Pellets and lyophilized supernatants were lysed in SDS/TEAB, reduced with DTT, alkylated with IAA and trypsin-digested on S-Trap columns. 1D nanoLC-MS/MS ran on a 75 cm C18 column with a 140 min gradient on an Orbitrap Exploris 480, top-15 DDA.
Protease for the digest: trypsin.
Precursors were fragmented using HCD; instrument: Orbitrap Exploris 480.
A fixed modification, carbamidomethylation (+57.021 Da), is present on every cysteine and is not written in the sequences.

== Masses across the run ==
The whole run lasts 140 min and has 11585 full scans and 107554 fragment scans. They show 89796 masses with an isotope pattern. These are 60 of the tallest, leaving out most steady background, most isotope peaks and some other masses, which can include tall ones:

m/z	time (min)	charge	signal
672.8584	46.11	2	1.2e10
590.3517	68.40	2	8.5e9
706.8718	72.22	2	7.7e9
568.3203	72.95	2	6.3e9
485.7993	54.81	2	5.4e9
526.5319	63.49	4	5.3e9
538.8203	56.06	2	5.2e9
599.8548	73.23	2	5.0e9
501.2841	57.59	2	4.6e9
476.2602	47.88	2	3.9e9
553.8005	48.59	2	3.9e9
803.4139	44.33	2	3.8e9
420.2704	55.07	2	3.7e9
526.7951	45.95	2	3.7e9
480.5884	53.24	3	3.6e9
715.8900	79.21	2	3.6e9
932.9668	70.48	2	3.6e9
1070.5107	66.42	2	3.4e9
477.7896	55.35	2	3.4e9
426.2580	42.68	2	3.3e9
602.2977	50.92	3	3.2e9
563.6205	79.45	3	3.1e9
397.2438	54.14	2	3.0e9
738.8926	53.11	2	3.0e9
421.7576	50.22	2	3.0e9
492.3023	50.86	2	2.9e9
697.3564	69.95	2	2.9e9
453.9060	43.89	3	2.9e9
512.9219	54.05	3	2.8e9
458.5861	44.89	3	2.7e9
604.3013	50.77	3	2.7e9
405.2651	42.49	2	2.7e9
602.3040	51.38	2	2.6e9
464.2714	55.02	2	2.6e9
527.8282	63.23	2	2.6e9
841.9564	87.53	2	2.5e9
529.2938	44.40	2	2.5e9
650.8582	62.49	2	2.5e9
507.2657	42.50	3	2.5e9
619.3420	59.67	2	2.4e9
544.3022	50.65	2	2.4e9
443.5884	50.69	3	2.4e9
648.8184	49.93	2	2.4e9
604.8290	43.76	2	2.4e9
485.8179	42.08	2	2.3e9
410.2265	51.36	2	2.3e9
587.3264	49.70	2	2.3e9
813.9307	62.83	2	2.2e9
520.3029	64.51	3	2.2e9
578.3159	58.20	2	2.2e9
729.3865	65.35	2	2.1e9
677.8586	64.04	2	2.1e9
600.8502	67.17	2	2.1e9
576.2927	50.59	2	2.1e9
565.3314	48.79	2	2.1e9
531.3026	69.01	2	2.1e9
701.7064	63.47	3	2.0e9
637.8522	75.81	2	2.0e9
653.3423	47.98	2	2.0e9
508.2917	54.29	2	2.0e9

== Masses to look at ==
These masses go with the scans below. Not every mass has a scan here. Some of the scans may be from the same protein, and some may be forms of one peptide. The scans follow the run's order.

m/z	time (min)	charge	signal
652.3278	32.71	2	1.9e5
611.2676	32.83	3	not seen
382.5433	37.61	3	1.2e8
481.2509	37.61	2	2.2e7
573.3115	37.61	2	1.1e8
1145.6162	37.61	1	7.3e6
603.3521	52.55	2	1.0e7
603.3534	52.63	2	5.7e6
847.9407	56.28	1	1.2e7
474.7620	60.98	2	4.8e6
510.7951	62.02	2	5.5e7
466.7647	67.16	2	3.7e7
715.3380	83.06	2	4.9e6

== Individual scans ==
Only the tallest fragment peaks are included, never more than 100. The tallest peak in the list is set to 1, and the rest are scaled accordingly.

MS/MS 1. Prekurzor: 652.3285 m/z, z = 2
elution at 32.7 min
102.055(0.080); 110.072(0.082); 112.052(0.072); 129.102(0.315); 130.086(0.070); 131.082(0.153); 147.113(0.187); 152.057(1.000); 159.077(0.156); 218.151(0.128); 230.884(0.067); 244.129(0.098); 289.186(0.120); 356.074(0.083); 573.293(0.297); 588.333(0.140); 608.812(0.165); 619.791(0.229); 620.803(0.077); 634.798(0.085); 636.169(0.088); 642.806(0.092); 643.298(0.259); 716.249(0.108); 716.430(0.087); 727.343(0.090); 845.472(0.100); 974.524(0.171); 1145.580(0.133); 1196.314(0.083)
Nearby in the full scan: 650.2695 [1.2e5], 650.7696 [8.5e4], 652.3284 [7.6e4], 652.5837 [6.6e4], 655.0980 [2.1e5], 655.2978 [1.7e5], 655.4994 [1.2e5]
Peaks accounted for:
* 102.06 = E immonium
* 129.10 = y1-18
* 130.09 = y1-17
* 131.08 = a2
* 147.11 = y1
* 159.08 = b2
* 218.15 = y2
* 289.19 = y3
* 573.29 = y11^2
* 608.81 = y12^2
* 716.43 = y7
* 845.47 = y8
* 974.52 = y9
* 1145.58 = y11
ID: SAGNEEDAKIAAK
ID confidence: 99%

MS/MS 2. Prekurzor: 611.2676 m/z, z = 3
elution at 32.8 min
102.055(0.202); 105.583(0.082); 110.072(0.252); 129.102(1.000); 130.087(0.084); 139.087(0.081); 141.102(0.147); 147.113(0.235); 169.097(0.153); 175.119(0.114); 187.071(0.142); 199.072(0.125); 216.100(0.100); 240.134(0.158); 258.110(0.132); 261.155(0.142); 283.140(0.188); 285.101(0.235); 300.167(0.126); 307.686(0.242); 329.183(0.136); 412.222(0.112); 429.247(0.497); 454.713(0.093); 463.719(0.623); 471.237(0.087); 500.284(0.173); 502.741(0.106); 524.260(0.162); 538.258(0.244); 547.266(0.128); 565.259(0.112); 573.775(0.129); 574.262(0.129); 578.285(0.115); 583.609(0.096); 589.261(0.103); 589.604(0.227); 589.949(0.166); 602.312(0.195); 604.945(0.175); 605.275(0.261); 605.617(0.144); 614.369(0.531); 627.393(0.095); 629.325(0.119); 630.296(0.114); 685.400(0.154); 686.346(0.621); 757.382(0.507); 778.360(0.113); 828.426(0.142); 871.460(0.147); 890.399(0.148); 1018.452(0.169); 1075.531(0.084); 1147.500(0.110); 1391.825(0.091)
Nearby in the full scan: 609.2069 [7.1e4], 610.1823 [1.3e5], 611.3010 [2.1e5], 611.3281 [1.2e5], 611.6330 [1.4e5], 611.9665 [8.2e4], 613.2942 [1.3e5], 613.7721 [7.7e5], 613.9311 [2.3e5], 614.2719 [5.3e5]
Peaks accounted for: no ion series assigned
ID: no peptide assigned
A peptide near this m/z would explain some peaks: AEKVDM(+15.99)EAAGEAPANKGK (3+), giving y1 147.11, b3 329.18, y7 685.40, y9 871.46, b10 1018.45, b11 1147.50

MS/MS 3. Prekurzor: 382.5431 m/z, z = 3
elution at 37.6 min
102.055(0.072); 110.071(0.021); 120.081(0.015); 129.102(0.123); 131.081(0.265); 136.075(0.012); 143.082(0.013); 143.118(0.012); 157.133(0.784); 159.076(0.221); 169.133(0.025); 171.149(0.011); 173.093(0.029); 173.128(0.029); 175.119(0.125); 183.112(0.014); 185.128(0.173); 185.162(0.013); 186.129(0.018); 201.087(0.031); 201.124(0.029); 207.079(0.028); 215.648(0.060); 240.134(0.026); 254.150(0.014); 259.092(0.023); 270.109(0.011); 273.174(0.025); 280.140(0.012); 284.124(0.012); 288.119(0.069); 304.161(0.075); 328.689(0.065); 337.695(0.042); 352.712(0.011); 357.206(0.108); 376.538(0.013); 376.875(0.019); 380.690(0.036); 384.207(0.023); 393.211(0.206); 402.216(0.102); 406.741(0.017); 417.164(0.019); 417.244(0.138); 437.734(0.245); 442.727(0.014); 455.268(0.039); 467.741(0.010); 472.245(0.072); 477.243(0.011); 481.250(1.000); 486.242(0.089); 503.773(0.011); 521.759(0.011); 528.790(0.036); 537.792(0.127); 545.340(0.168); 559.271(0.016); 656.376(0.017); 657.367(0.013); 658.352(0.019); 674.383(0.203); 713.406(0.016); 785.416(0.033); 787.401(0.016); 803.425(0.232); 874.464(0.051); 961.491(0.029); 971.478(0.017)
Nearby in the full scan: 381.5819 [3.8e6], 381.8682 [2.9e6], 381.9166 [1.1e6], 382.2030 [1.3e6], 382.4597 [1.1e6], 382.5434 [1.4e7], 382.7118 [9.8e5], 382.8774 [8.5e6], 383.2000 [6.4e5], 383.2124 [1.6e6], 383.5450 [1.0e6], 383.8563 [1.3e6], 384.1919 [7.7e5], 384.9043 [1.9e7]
Peaks accounted for:
* 102.06 = E immonium
* 131.08 = int. SA-28
* 157.13 = a2
* 159.08 = int. SA
* 173.09 = int. AE-28
* 173.13 = int. LS-28
* 175.12 = y1
* 183.11 = int. LS-18
* 185.13 = b2
* 186.13 = b2 M+1
* 201.09 = int. AE
* 201.12 = int. LS
* 254.15 = b3-18
* 259.09 = int. EE
* 270.11 = int. SAE-18
* 273.17 = y4^2
* 288.12 = int. SAE
* 304.16 = y2
* 328.69 = y5-18^2
* 337.70 = y5^2
* 376.54 = p-18^3
* 393.21 = y6-18^2
* 402.22 = y6^2
* 417.16 = int. SAEE
* 417.24 = y3
* 437.73 = y7^2
* 481.25 = y8^2
* 528.79 = y9-18^2
* 537.79 = y9^2
* 545.34 = y4
* 656.38 = y5-18
* 674.38 = y5
* 785.42 = y6-18
* 803.43 = y6
* 874.46 = y7
* 961.49 = y8
ID: ALSAEEKIER
ID confidence: 99%

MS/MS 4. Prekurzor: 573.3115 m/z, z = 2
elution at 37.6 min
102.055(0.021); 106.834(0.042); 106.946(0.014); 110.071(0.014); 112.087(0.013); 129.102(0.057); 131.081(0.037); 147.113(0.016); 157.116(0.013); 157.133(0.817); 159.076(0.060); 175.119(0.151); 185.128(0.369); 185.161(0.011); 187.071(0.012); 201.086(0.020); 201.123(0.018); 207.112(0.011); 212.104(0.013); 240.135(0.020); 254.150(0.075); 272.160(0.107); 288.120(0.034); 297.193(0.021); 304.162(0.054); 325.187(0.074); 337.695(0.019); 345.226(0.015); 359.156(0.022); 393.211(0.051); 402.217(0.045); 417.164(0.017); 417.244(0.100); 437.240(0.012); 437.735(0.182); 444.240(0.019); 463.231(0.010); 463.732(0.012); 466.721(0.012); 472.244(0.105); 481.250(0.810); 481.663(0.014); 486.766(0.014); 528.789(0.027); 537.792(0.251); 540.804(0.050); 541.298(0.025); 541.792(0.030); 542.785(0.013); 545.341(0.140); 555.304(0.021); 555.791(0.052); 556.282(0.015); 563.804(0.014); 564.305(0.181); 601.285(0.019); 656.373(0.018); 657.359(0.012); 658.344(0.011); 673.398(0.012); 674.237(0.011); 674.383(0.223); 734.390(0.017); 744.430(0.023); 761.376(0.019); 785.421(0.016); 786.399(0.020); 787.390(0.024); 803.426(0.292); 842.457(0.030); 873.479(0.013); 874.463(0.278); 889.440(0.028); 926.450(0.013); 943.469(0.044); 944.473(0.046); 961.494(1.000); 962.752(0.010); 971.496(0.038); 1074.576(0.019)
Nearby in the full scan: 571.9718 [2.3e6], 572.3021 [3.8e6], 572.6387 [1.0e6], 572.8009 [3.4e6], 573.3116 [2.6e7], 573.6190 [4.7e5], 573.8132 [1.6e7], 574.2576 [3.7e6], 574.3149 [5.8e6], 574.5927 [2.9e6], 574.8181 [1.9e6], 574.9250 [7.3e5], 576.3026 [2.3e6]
The same neutral mass as scan 3, at another charge and at about the same time. Recurring here: that scan's y5^2, y6, y6^2, y7, y7^2, y8, y8^2 and y9^2.
Peaks accounted for:
* 102.06 = E immonium
* 112.09 = R-17 immonium
* 131.08 = int. SA-28
* 157.13 = a2
* 159.08 = int. SA
* 175.12 = y1
* 185.13 = b2
* 201.09 = int. AE
* 201.12 = int. LS
* 254.15 = b3-18
* 272.16 = b3
* 288.12 = int. SAE
* 304.16 = y2
* 325.19 = b4-18
* 337.70 = y5^2
* 393.21 = y6-18^2
* 402.22 = y6^2
* 417.16 = int. SAEE
* 417.24 = y3
* 437.74 = y7^2
* 472.24 = b5
* 481.25 = y8^2
* 528.79 = y9-18^2
* 537.79 = y9^2
* 545.34 = y4
* 564.31 = p-18^2
* 601.29 = b6
* 656.37 = y5-18
* 657.36 = y5-17
* 674.38 = y5
* 785.42 = y6-18
* 786.40 = y6-17
* 803.43 = y6
* 842.46 = b8
* 874.46 = y7
* 944.47 = y8-17
* 961.49 = y8
* 971.50 = b9
* 1074.58 = y9
ID: ALSAEEKIER
ID confidence: 99%

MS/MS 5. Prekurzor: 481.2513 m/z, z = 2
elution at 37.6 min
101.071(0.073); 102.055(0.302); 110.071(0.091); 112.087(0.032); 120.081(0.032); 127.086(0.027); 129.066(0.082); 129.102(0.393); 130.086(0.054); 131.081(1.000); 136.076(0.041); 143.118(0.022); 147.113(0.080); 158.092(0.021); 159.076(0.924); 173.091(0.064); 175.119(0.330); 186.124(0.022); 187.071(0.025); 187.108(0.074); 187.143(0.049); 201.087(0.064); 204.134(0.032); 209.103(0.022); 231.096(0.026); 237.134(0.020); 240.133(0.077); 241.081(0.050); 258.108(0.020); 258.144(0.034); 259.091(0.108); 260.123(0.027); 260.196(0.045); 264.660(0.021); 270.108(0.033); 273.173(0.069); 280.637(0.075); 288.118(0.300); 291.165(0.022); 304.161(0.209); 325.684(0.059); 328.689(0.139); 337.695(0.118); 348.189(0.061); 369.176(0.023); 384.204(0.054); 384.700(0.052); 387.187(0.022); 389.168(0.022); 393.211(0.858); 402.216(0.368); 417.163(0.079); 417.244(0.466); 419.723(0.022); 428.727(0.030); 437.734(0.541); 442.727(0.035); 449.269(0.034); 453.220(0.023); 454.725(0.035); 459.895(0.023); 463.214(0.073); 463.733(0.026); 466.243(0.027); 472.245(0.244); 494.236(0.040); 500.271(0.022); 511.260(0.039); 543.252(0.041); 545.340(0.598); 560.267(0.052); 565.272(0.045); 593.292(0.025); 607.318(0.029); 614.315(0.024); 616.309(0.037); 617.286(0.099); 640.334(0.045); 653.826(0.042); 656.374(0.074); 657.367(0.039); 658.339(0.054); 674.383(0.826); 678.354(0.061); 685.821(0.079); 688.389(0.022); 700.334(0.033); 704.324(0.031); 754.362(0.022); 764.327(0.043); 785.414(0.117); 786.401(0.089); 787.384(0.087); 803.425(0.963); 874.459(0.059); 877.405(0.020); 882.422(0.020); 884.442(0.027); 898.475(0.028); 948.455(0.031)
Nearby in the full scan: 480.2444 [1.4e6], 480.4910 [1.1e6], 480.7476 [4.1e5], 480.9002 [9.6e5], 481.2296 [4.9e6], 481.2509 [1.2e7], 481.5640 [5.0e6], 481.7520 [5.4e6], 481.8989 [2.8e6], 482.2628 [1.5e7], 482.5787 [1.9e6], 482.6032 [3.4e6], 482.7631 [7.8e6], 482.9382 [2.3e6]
Relative to scan 3, this peptide measures about 184.12 Da lighter. The two peak together, so the shorter may have broken off the longer in the ion source. The peaks in common include that scan's y4, y4^2, y5, y5^2, y6, y6^2, y7 and y7^2.
Peaks accounted for:
* 102.06 = E immonium
* 112.09 = R-17 immonium
* 131.08 = a2
* 158.09 = y1-17
* 159.08 = b2
* 173.09 = int. AE-28
* 175.12 = y1
* 201.09 = int. AE
* 231.10 = int. EE-28
* 240.13 = int. EK-18
* 241.08 = int. EE-18
* 258.14 = int. EK
* 259.09 = int. EE
* 260.12 = a3
* 264.66 = y4-17^2
* 270.11 = b3-18
* 273.17 = y4^2
* 288.12 = b3
* 304.16 = y2
* 328.69 = y5-18^2
* 337.70 = y5^2
* 369.18 = int. EEK-18
* 387.19 = int. EEK
* 389.17 = a4
* 393.21 = y6-18^2
* 402.22 = y6^2
* 417.16 = b4
* 417.24 = y3
* 428.73 = y7-18^2
* 437.73 = y7^2
* 472.25 = p-18^2
* 500.27 = int. EEKI
* 545.34 = y4
* 640.33 = b6-18
* 656.37 = y5-18
* 658.34 = b6
* 674.38 = y5
* 785.41 = y6-18
* 786.40 = y6-17
* 787.38 = b7
* 803.43 = y6
* 874.46 = y7
ID: SAEEKIER
ID confidence: 99%

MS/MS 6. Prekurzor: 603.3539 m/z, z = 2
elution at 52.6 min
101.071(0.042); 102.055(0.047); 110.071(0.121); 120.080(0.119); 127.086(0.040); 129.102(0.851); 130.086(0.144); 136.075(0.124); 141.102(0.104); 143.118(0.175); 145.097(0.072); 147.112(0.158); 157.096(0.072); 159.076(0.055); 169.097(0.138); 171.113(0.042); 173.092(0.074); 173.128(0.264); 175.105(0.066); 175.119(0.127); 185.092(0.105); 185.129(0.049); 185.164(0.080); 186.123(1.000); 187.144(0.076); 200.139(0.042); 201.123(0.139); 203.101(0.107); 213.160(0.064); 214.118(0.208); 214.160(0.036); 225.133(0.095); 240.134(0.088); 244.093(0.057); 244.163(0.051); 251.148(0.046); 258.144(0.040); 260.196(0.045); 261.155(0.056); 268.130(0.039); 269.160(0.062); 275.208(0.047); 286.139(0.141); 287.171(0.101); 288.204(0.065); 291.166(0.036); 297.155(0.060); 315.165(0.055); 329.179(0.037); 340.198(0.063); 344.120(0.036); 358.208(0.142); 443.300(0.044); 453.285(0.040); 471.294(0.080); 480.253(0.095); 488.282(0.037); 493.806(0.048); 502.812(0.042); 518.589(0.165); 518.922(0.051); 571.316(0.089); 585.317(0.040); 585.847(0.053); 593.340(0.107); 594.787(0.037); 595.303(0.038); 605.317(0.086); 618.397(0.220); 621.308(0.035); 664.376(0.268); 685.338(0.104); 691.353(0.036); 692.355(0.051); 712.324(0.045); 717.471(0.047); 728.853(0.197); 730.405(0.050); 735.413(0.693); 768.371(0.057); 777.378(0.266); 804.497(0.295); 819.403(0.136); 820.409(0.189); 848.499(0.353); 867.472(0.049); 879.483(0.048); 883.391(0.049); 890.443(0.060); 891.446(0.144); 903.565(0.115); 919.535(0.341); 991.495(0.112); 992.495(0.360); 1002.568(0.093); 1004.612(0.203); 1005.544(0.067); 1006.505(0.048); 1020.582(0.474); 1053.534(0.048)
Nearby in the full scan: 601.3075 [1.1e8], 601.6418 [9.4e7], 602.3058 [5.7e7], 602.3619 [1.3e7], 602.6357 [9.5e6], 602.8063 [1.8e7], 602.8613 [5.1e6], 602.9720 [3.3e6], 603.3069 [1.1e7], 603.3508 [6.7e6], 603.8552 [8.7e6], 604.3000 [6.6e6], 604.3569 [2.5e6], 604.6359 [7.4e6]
Peaks accounted for:
* 136.08 = Y immonium
* 169.10 = b2-17
* 175.12 = y1
* 186.12 = b2
* 269.16 = b3-18
* 287.17 = b3
* 340.20 = b4-18
* 358.21 = b4
* 443.30 = a5
* 453.29 = b5-18
* 471.29 = b5
* 480.25 = y4
* 593.34 = y5
* 664.38 = y6
* 735.41 = y7
* 848.50 = y8
* 919.54 = y9
* 1002.57 = y10-18
* 1020.58 = y10
ID: GKTAIAALAAYR
ID confidence: 99%
Looks chimeric with: ASVPSGASTGEHEALELR (3+), giving b2 159.08, b3 258.14, y2 288.20, y6 730.41, y7 867.47, y9 1053.53

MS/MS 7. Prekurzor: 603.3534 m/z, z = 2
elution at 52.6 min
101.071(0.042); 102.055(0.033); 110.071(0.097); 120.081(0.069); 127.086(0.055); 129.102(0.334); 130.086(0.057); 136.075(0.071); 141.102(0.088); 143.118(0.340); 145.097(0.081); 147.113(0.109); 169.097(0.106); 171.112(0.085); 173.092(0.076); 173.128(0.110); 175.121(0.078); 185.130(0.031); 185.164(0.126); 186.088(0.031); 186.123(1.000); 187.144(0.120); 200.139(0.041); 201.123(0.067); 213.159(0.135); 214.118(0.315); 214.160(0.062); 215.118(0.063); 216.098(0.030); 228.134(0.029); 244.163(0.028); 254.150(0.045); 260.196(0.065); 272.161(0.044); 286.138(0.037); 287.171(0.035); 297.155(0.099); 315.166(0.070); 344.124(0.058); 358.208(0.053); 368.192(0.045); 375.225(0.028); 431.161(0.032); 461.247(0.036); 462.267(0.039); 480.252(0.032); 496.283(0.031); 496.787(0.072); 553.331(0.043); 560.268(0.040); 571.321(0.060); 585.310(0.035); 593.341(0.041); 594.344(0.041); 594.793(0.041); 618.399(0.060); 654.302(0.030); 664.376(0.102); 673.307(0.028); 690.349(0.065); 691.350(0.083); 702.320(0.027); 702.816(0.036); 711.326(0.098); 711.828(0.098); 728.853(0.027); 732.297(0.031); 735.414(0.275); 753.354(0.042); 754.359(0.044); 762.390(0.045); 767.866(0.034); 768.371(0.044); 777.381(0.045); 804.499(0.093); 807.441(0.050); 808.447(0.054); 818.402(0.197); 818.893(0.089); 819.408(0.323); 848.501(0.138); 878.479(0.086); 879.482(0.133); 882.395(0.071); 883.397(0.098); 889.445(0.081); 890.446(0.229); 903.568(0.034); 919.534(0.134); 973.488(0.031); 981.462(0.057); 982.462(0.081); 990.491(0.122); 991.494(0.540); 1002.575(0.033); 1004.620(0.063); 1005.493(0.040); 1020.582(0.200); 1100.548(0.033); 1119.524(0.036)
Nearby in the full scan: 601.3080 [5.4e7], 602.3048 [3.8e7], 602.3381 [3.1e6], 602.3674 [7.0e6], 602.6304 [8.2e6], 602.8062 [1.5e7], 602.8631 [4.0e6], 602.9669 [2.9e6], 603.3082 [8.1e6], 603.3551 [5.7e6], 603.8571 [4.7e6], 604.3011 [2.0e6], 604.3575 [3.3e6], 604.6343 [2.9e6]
Same precursor as scan 6 and at about the same time. Recurring here: that scan's y1, y4, y5, y6, y7, y8, y9 and y10.
Peaks accounted for:
* 136.08 = Y immonium
* 169.10 = b2-17
* 175.12 = y1
* 186.12 = b2
* 287.17 = b3
* 358.21 = b4
* 480.25 = y4
* 593.34 = y5
* 594.34 = p-18^2
* 664.38 = y6
* 735.41 = y7
* 848.50 = y8
* 919.53 = y9
* 1002.58 = y10-18
* 1020.58 = y10
ID: GKTAIAALAAYR
ID confidence: 99%
Looks chimeric with: NVTAGASPMDIK (2+), giving y1 147.11, b2 214.12, y2 260.20, b3 315.17, y3 375.23, y6 690.35, y8 818.40, y9 889.45, y10 990.49

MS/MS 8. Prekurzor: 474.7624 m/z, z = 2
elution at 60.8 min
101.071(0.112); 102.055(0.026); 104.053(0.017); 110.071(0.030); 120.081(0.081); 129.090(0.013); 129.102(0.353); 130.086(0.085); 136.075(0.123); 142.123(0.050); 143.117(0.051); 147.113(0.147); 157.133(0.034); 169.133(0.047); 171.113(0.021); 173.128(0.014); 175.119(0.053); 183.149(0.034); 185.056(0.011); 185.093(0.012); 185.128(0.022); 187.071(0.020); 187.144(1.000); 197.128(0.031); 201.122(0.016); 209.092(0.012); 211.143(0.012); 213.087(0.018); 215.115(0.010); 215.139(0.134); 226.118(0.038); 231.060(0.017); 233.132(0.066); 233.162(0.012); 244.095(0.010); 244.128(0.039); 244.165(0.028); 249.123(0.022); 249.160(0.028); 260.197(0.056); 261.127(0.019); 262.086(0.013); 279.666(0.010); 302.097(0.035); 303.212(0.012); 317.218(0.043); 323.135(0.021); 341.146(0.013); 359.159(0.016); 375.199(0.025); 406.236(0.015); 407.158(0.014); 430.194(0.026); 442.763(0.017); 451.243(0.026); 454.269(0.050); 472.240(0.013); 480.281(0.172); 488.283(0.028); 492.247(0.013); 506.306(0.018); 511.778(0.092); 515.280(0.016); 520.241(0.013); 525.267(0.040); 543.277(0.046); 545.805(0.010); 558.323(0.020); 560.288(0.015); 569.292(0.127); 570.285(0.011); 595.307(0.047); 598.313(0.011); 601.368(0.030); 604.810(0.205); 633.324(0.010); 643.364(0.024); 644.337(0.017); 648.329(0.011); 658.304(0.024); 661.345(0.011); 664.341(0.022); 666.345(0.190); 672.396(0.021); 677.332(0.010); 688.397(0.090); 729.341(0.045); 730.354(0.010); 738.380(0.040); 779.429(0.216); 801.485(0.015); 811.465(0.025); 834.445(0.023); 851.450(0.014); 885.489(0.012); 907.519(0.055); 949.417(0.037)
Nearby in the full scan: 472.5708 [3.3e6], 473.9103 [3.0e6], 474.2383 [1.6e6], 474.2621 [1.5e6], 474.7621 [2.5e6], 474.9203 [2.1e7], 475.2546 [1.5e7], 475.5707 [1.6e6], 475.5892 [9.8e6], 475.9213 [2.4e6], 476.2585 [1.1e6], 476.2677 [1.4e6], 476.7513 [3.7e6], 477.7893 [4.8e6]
Peaks accounted for:
* 102.06 = E immonium
* 104.05 = M immonium
* 175.12 = y1
* 197.13 = b2-64
* 233.13 = a2
* 261.13 = b2
* 375.20 = y3
* 442.76 = p-64^2
* 488.28 = y4
* 601.37 = y5
* 688.40 = y6
* 801.49 = y7
ID: M(+15.99)LSLLAER
ID confidence: 90%

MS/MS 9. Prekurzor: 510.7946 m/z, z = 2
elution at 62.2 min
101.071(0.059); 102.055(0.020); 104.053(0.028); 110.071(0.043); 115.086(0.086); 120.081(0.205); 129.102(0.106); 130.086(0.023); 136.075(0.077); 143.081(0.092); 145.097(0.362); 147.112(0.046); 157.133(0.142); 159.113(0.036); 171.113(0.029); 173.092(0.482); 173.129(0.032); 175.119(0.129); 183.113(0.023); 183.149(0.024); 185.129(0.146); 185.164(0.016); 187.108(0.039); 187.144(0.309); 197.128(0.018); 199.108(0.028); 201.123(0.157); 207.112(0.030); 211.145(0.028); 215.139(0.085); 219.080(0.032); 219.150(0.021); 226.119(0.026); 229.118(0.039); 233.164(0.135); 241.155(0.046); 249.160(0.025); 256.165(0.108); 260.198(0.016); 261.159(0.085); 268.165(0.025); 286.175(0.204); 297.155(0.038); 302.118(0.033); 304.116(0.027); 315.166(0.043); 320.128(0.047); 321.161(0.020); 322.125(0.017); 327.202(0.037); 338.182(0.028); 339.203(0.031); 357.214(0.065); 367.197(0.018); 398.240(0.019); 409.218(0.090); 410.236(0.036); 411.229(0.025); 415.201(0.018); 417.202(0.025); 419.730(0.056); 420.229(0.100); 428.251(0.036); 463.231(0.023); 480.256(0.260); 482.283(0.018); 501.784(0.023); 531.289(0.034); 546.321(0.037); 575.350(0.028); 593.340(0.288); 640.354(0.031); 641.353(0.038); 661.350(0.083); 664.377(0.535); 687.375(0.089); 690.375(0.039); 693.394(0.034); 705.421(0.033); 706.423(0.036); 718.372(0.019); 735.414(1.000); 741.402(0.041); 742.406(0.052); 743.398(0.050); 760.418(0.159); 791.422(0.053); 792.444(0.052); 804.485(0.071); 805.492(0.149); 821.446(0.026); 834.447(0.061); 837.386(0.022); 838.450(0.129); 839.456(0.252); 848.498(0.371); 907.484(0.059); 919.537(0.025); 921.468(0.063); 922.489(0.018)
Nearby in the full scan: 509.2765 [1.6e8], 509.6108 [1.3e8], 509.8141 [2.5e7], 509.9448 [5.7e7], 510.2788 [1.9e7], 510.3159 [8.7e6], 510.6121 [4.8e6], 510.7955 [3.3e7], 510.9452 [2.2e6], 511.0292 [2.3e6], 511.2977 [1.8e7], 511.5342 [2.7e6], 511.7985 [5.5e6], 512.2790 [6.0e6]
Compared with scan 7, the neutral mass is about 185.12 Da lighter. Shared peaks include scan 7's y1, y4, y5, y6, y7, y8 and y9. Moved by the same mass: scan 7's b4 to 173.09 (b2 here).
Peaks accounted for:
* 136.08 = Y immonium
* 145.10 = a2
* 157.13 = int. AI-28
* 173.09 = b2
* 175.12 = y1
* 185.13 = int. AI
* 268.17 = b3-18
* 286.18 = b3
* 327.20 = int. AIAA
* 338.18 = y2
* 339.20 = b4-18
* 357.21 = b4
* 409.22 = y3
* 410.24 = b5-18
* 428.25 = b5
* 463.23 = y4-17
* 480.26 = y4
* 501.78 = p-18^2
* 593.34 = y5
* 664.38 = y6
* 735.41 = y7
* 848.50 = y8
* 919.54 = y9
ID: TAIAALAAYR
ID confidence: 99%
Looks chimeric with: AALSMTIPTGTGIHR (3+), giving b2 143.08, b3 256.17, y4 482.28, y6 640.35, y7 741.40, y8 838.45

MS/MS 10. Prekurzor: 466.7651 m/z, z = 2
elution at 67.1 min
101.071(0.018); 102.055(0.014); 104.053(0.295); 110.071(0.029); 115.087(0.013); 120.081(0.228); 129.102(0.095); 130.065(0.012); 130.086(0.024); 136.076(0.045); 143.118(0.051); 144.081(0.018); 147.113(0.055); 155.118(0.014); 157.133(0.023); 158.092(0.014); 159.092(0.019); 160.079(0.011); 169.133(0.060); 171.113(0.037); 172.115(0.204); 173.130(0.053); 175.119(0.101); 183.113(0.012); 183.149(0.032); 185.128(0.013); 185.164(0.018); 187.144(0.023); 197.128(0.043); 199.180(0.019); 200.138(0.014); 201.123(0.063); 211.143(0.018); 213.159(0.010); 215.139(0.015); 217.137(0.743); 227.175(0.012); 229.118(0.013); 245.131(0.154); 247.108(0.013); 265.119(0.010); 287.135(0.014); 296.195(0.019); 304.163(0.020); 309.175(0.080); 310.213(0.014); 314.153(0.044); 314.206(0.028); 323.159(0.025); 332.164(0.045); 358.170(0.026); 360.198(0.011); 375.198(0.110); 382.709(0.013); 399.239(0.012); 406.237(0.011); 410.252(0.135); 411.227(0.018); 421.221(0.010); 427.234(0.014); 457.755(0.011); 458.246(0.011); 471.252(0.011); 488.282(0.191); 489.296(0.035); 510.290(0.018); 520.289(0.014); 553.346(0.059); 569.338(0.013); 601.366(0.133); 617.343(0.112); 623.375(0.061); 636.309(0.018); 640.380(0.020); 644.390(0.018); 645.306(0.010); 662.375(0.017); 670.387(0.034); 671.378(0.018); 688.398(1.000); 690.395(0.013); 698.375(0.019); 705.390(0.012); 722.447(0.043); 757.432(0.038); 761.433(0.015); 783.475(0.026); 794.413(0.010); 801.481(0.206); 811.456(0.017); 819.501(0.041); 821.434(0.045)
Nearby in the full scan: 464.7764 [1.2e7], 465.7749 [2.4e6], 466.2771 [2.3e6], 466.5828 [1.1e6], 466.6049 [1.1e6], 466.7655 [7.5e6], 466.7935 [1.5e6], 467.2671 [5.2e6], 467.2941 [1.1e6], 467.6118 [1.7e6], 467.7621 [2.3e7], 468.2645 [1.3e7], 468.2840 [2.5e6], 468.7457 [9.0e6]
Relative to scan 8, the neutral mass is about 15.99 Da lighter. Shared peaks include scan 8's y1, y3, y4, y5, y6 and y7. Moved by the same mass: that scan's b2 to 245.13.
Peaks accounted for:
* 102.06 = E immonium
* 104.05 = M immonium
* 157.13 = int. LA-28
* 158.09 = y1-17
* 173.13 = int. LS-28
* 175.12 = y1
* 183.11 = int. LS-18
* 185.13 = int. LA
* 199.18 = int. LL-28
* 201.12 = int. LS
* 217.14 = a2
* 227.18 = int. LL
* 245.13 = b2
* 287.14 = y2-17
* 296.20 = int. LSL-18
* 304.16 = y2
* 314.15 = b3-18
* 314.21 = int. LSL
* 332.16 = b3
* 358.17 = y3-17
* 375.20 = y3
* 427.23 = b4-18
* 457.76 = p-18^2
* 471.25 = y4-17
* 488.28 = y4
* 601.37 = y5
* 670.39 = y6-18
* 671.38 = y6-17
* 688.40 = y6
* 783.48 = y7-18
* 801.48 = y7
ID: MLSLLAER
ID confidence: 99%
Looks chimeric with: IGFPVM(+15.99)VR (2+), giving b2 171.11, y3 421.22, y4 520.29, y5 617.34, y7 821.43

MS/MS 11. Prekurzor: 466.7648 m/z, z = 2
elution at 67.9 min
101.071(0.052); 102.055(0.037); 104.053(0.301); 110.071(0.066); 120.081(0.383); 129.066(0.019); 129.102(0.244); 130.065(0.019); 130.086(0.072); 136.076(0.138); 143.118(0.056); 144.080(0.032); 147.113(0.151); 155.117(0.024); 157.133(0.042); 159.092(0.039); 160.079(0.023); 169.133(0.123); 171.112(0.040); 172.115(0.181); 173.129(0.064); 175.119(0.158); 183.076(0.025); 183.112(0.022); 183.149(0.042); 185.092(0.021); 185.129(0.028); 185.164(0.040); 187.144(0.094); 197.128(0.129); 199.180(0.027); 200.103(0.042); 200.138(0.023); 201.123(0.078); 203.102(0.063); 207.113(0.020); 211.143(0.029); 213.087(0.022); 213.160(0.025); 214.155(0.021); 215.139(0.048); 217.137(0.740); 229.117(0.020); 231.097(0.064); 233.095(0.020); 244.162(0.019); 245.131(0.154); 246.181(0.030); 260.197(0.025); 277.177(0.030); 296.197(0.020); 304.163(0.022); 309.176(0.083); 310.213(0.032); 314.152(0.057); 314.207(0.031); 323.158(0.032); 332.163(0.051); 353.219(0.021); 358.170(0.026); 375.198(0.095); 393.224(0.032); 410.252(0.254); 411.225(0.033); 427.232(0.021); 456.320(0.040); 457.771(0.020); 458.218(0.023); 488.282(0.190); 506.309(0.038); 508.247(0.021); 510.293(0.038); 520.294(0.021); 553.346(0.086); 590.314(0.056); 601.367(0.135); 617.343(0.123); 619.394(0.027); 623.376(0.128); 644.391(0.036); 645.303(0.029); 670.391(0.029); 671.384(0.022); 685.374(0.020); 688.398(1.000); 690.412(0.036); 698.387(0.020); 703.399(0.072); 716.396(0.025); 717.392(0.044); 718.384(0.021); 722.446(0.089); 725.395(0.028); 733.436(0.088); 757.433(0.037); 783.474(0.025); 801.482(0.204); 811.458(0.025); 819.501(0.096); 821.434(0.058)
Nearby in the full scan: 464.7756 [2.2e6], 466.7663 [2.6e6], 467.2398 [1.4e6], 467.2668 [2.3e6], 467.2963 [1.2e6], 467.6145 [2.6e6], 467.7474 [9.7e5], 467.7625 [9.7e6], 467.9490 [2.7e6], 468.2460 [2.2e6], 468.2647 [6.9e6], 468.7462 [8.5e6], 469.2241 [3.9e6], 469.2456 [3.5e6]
Same precursor as scan 10. Shared peaks include scan 10's b3, y1, y2, y3, y4, y5, y6 and y7.
Peaks accounted for:
* 102.06 = E immonium
* 104.05 = M immonium
* 157.13 = int. LA-28
* 173.13 = int. LS-28
* 175.12 = y1
* 183.11 = int. LS-18
* 185.13 = int. LA
* 201.12 = int. LS
* 217.14 = a2
* 245.13 = b2
* 296.20 = int. LSL-18
* 304.16 = y2
* 314.15 = b3-18
* 314.21 = int. LSL
* 332.16 = b3
* 358.17 = y3-17
* 375.20 = y3
* 488.28 = y4
* 601.37 = y5
* 670.39 = y6-18
* 688.40 = y6
* 783.47 = y7-18
* 801.48 = y7
ID: MLSLLAER
ID confidence: 99%

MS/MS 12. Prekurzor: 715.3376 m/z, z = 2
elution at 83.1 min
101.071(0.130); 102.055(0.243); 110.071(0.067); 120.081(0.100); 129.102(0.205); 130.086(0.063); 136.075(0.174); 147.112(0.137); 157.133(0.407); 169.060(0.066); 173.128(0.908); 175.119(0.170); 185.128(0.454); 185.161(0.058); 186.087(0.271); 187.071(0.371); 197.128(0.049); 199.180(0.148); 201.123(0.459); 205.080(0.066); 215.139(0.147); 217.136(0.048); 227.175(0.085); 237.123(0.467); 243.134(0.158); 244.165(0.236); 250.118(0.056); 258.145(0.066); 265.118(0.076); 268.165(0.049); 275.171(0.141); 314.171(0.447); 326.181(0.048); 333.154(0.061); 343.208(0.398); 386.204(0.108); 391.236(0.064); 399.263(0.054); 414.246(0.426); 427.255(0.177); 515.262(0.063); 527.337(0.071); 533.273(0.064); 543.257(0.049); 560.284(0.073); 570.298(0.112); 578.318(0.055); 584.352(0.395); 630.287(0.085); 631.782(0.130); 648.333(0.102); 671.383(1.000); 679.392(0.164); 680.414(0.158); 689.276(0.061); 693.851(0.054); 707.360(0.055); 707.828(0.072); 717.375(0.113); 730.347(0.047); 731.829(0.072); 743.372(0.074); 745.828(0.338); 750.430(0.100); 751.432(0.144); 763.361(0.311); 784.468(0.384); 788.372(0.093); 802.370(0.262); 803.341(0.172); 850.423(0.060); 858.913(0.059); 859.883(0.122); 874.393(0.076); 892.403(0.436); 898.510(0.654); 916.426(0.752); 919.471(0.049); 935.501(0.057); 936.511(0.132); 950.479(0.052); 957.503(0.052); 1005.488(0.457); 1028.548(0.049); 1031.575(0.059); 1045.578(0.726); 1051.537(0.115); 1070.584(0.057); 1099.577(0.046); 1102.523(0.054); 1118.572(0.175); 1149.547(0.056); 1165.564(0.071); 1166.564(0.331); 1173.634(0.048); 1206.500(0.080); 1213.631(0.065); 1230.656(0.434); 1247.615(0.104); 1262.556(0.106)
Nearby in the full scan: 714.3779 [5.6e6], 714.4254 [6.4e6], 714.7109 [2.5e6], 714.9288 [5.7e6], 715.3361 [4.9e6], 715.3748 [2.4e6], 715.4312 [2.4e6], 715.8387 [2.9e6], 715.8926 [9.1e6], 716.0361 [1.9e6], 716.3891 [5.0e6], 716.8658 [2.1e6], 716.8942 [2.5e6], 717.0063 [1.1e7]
Peaks accounted for:
* 101.07 = Q immonium
* 120.08 = F immonium
* 136.08 = Y immonium
* 175.12 = y1
* 237.12 = a2
* 265.12 = b2
* 679.39 = y5
* 750.43 = y6
* 935.50 = y8
* 1165.56 = y10
ID: TYDDGQAPFLFR
ID confidence: 90%
Looks chimeric with: SIGQFNLSGIAPAR (2+), giving b2 201.12, b3 258.15, y3 343.21, b4 386.20, y4 414.25, b5 533.27, y6 584.35, y7 671.38, y8 784.47, y9 898.51, y10 1045.58, y11 1173.63, y12 1230.66

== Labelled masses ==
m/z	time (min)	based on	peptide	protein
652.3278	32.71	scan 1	SAGNEEDAKIAAK	cydA
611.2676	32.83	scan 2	no label	-
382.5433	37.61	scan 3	ALSAEEKIER	cydA
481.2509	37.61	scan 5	SAEEKIER	cydA
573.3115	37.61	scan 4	ALSAEEKIER	cydA
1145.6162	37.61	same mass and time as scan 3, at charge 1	ALSAEEKIER	cydA
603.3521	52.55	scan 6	GKTAIAALAAYR	cydA
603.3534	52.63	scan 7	GKTAIAALAAYR	cydA
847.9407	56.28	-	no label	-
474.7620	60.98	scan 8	M(+15.99)LSLLAER	cydA
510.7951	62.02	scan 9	TAIAALAAYR	cydA
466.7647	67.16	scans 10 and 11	MLSLLAER	cydA
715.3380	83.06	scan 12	TYDDGQAPFLFR	cydA

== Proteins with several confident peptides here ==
- Scans 1, 3, 4, 5, 6, 7, 8, 9, 10, 11 and 12: 7 peptides of Cytochrome bd ubiquinol oxidase subunit 1 (cydA, A0A6N2RQU5, Bacteroides intestinalis). These scans cover residues 285-296, 302-309, 334-355 and 359-371 of its 516 residues.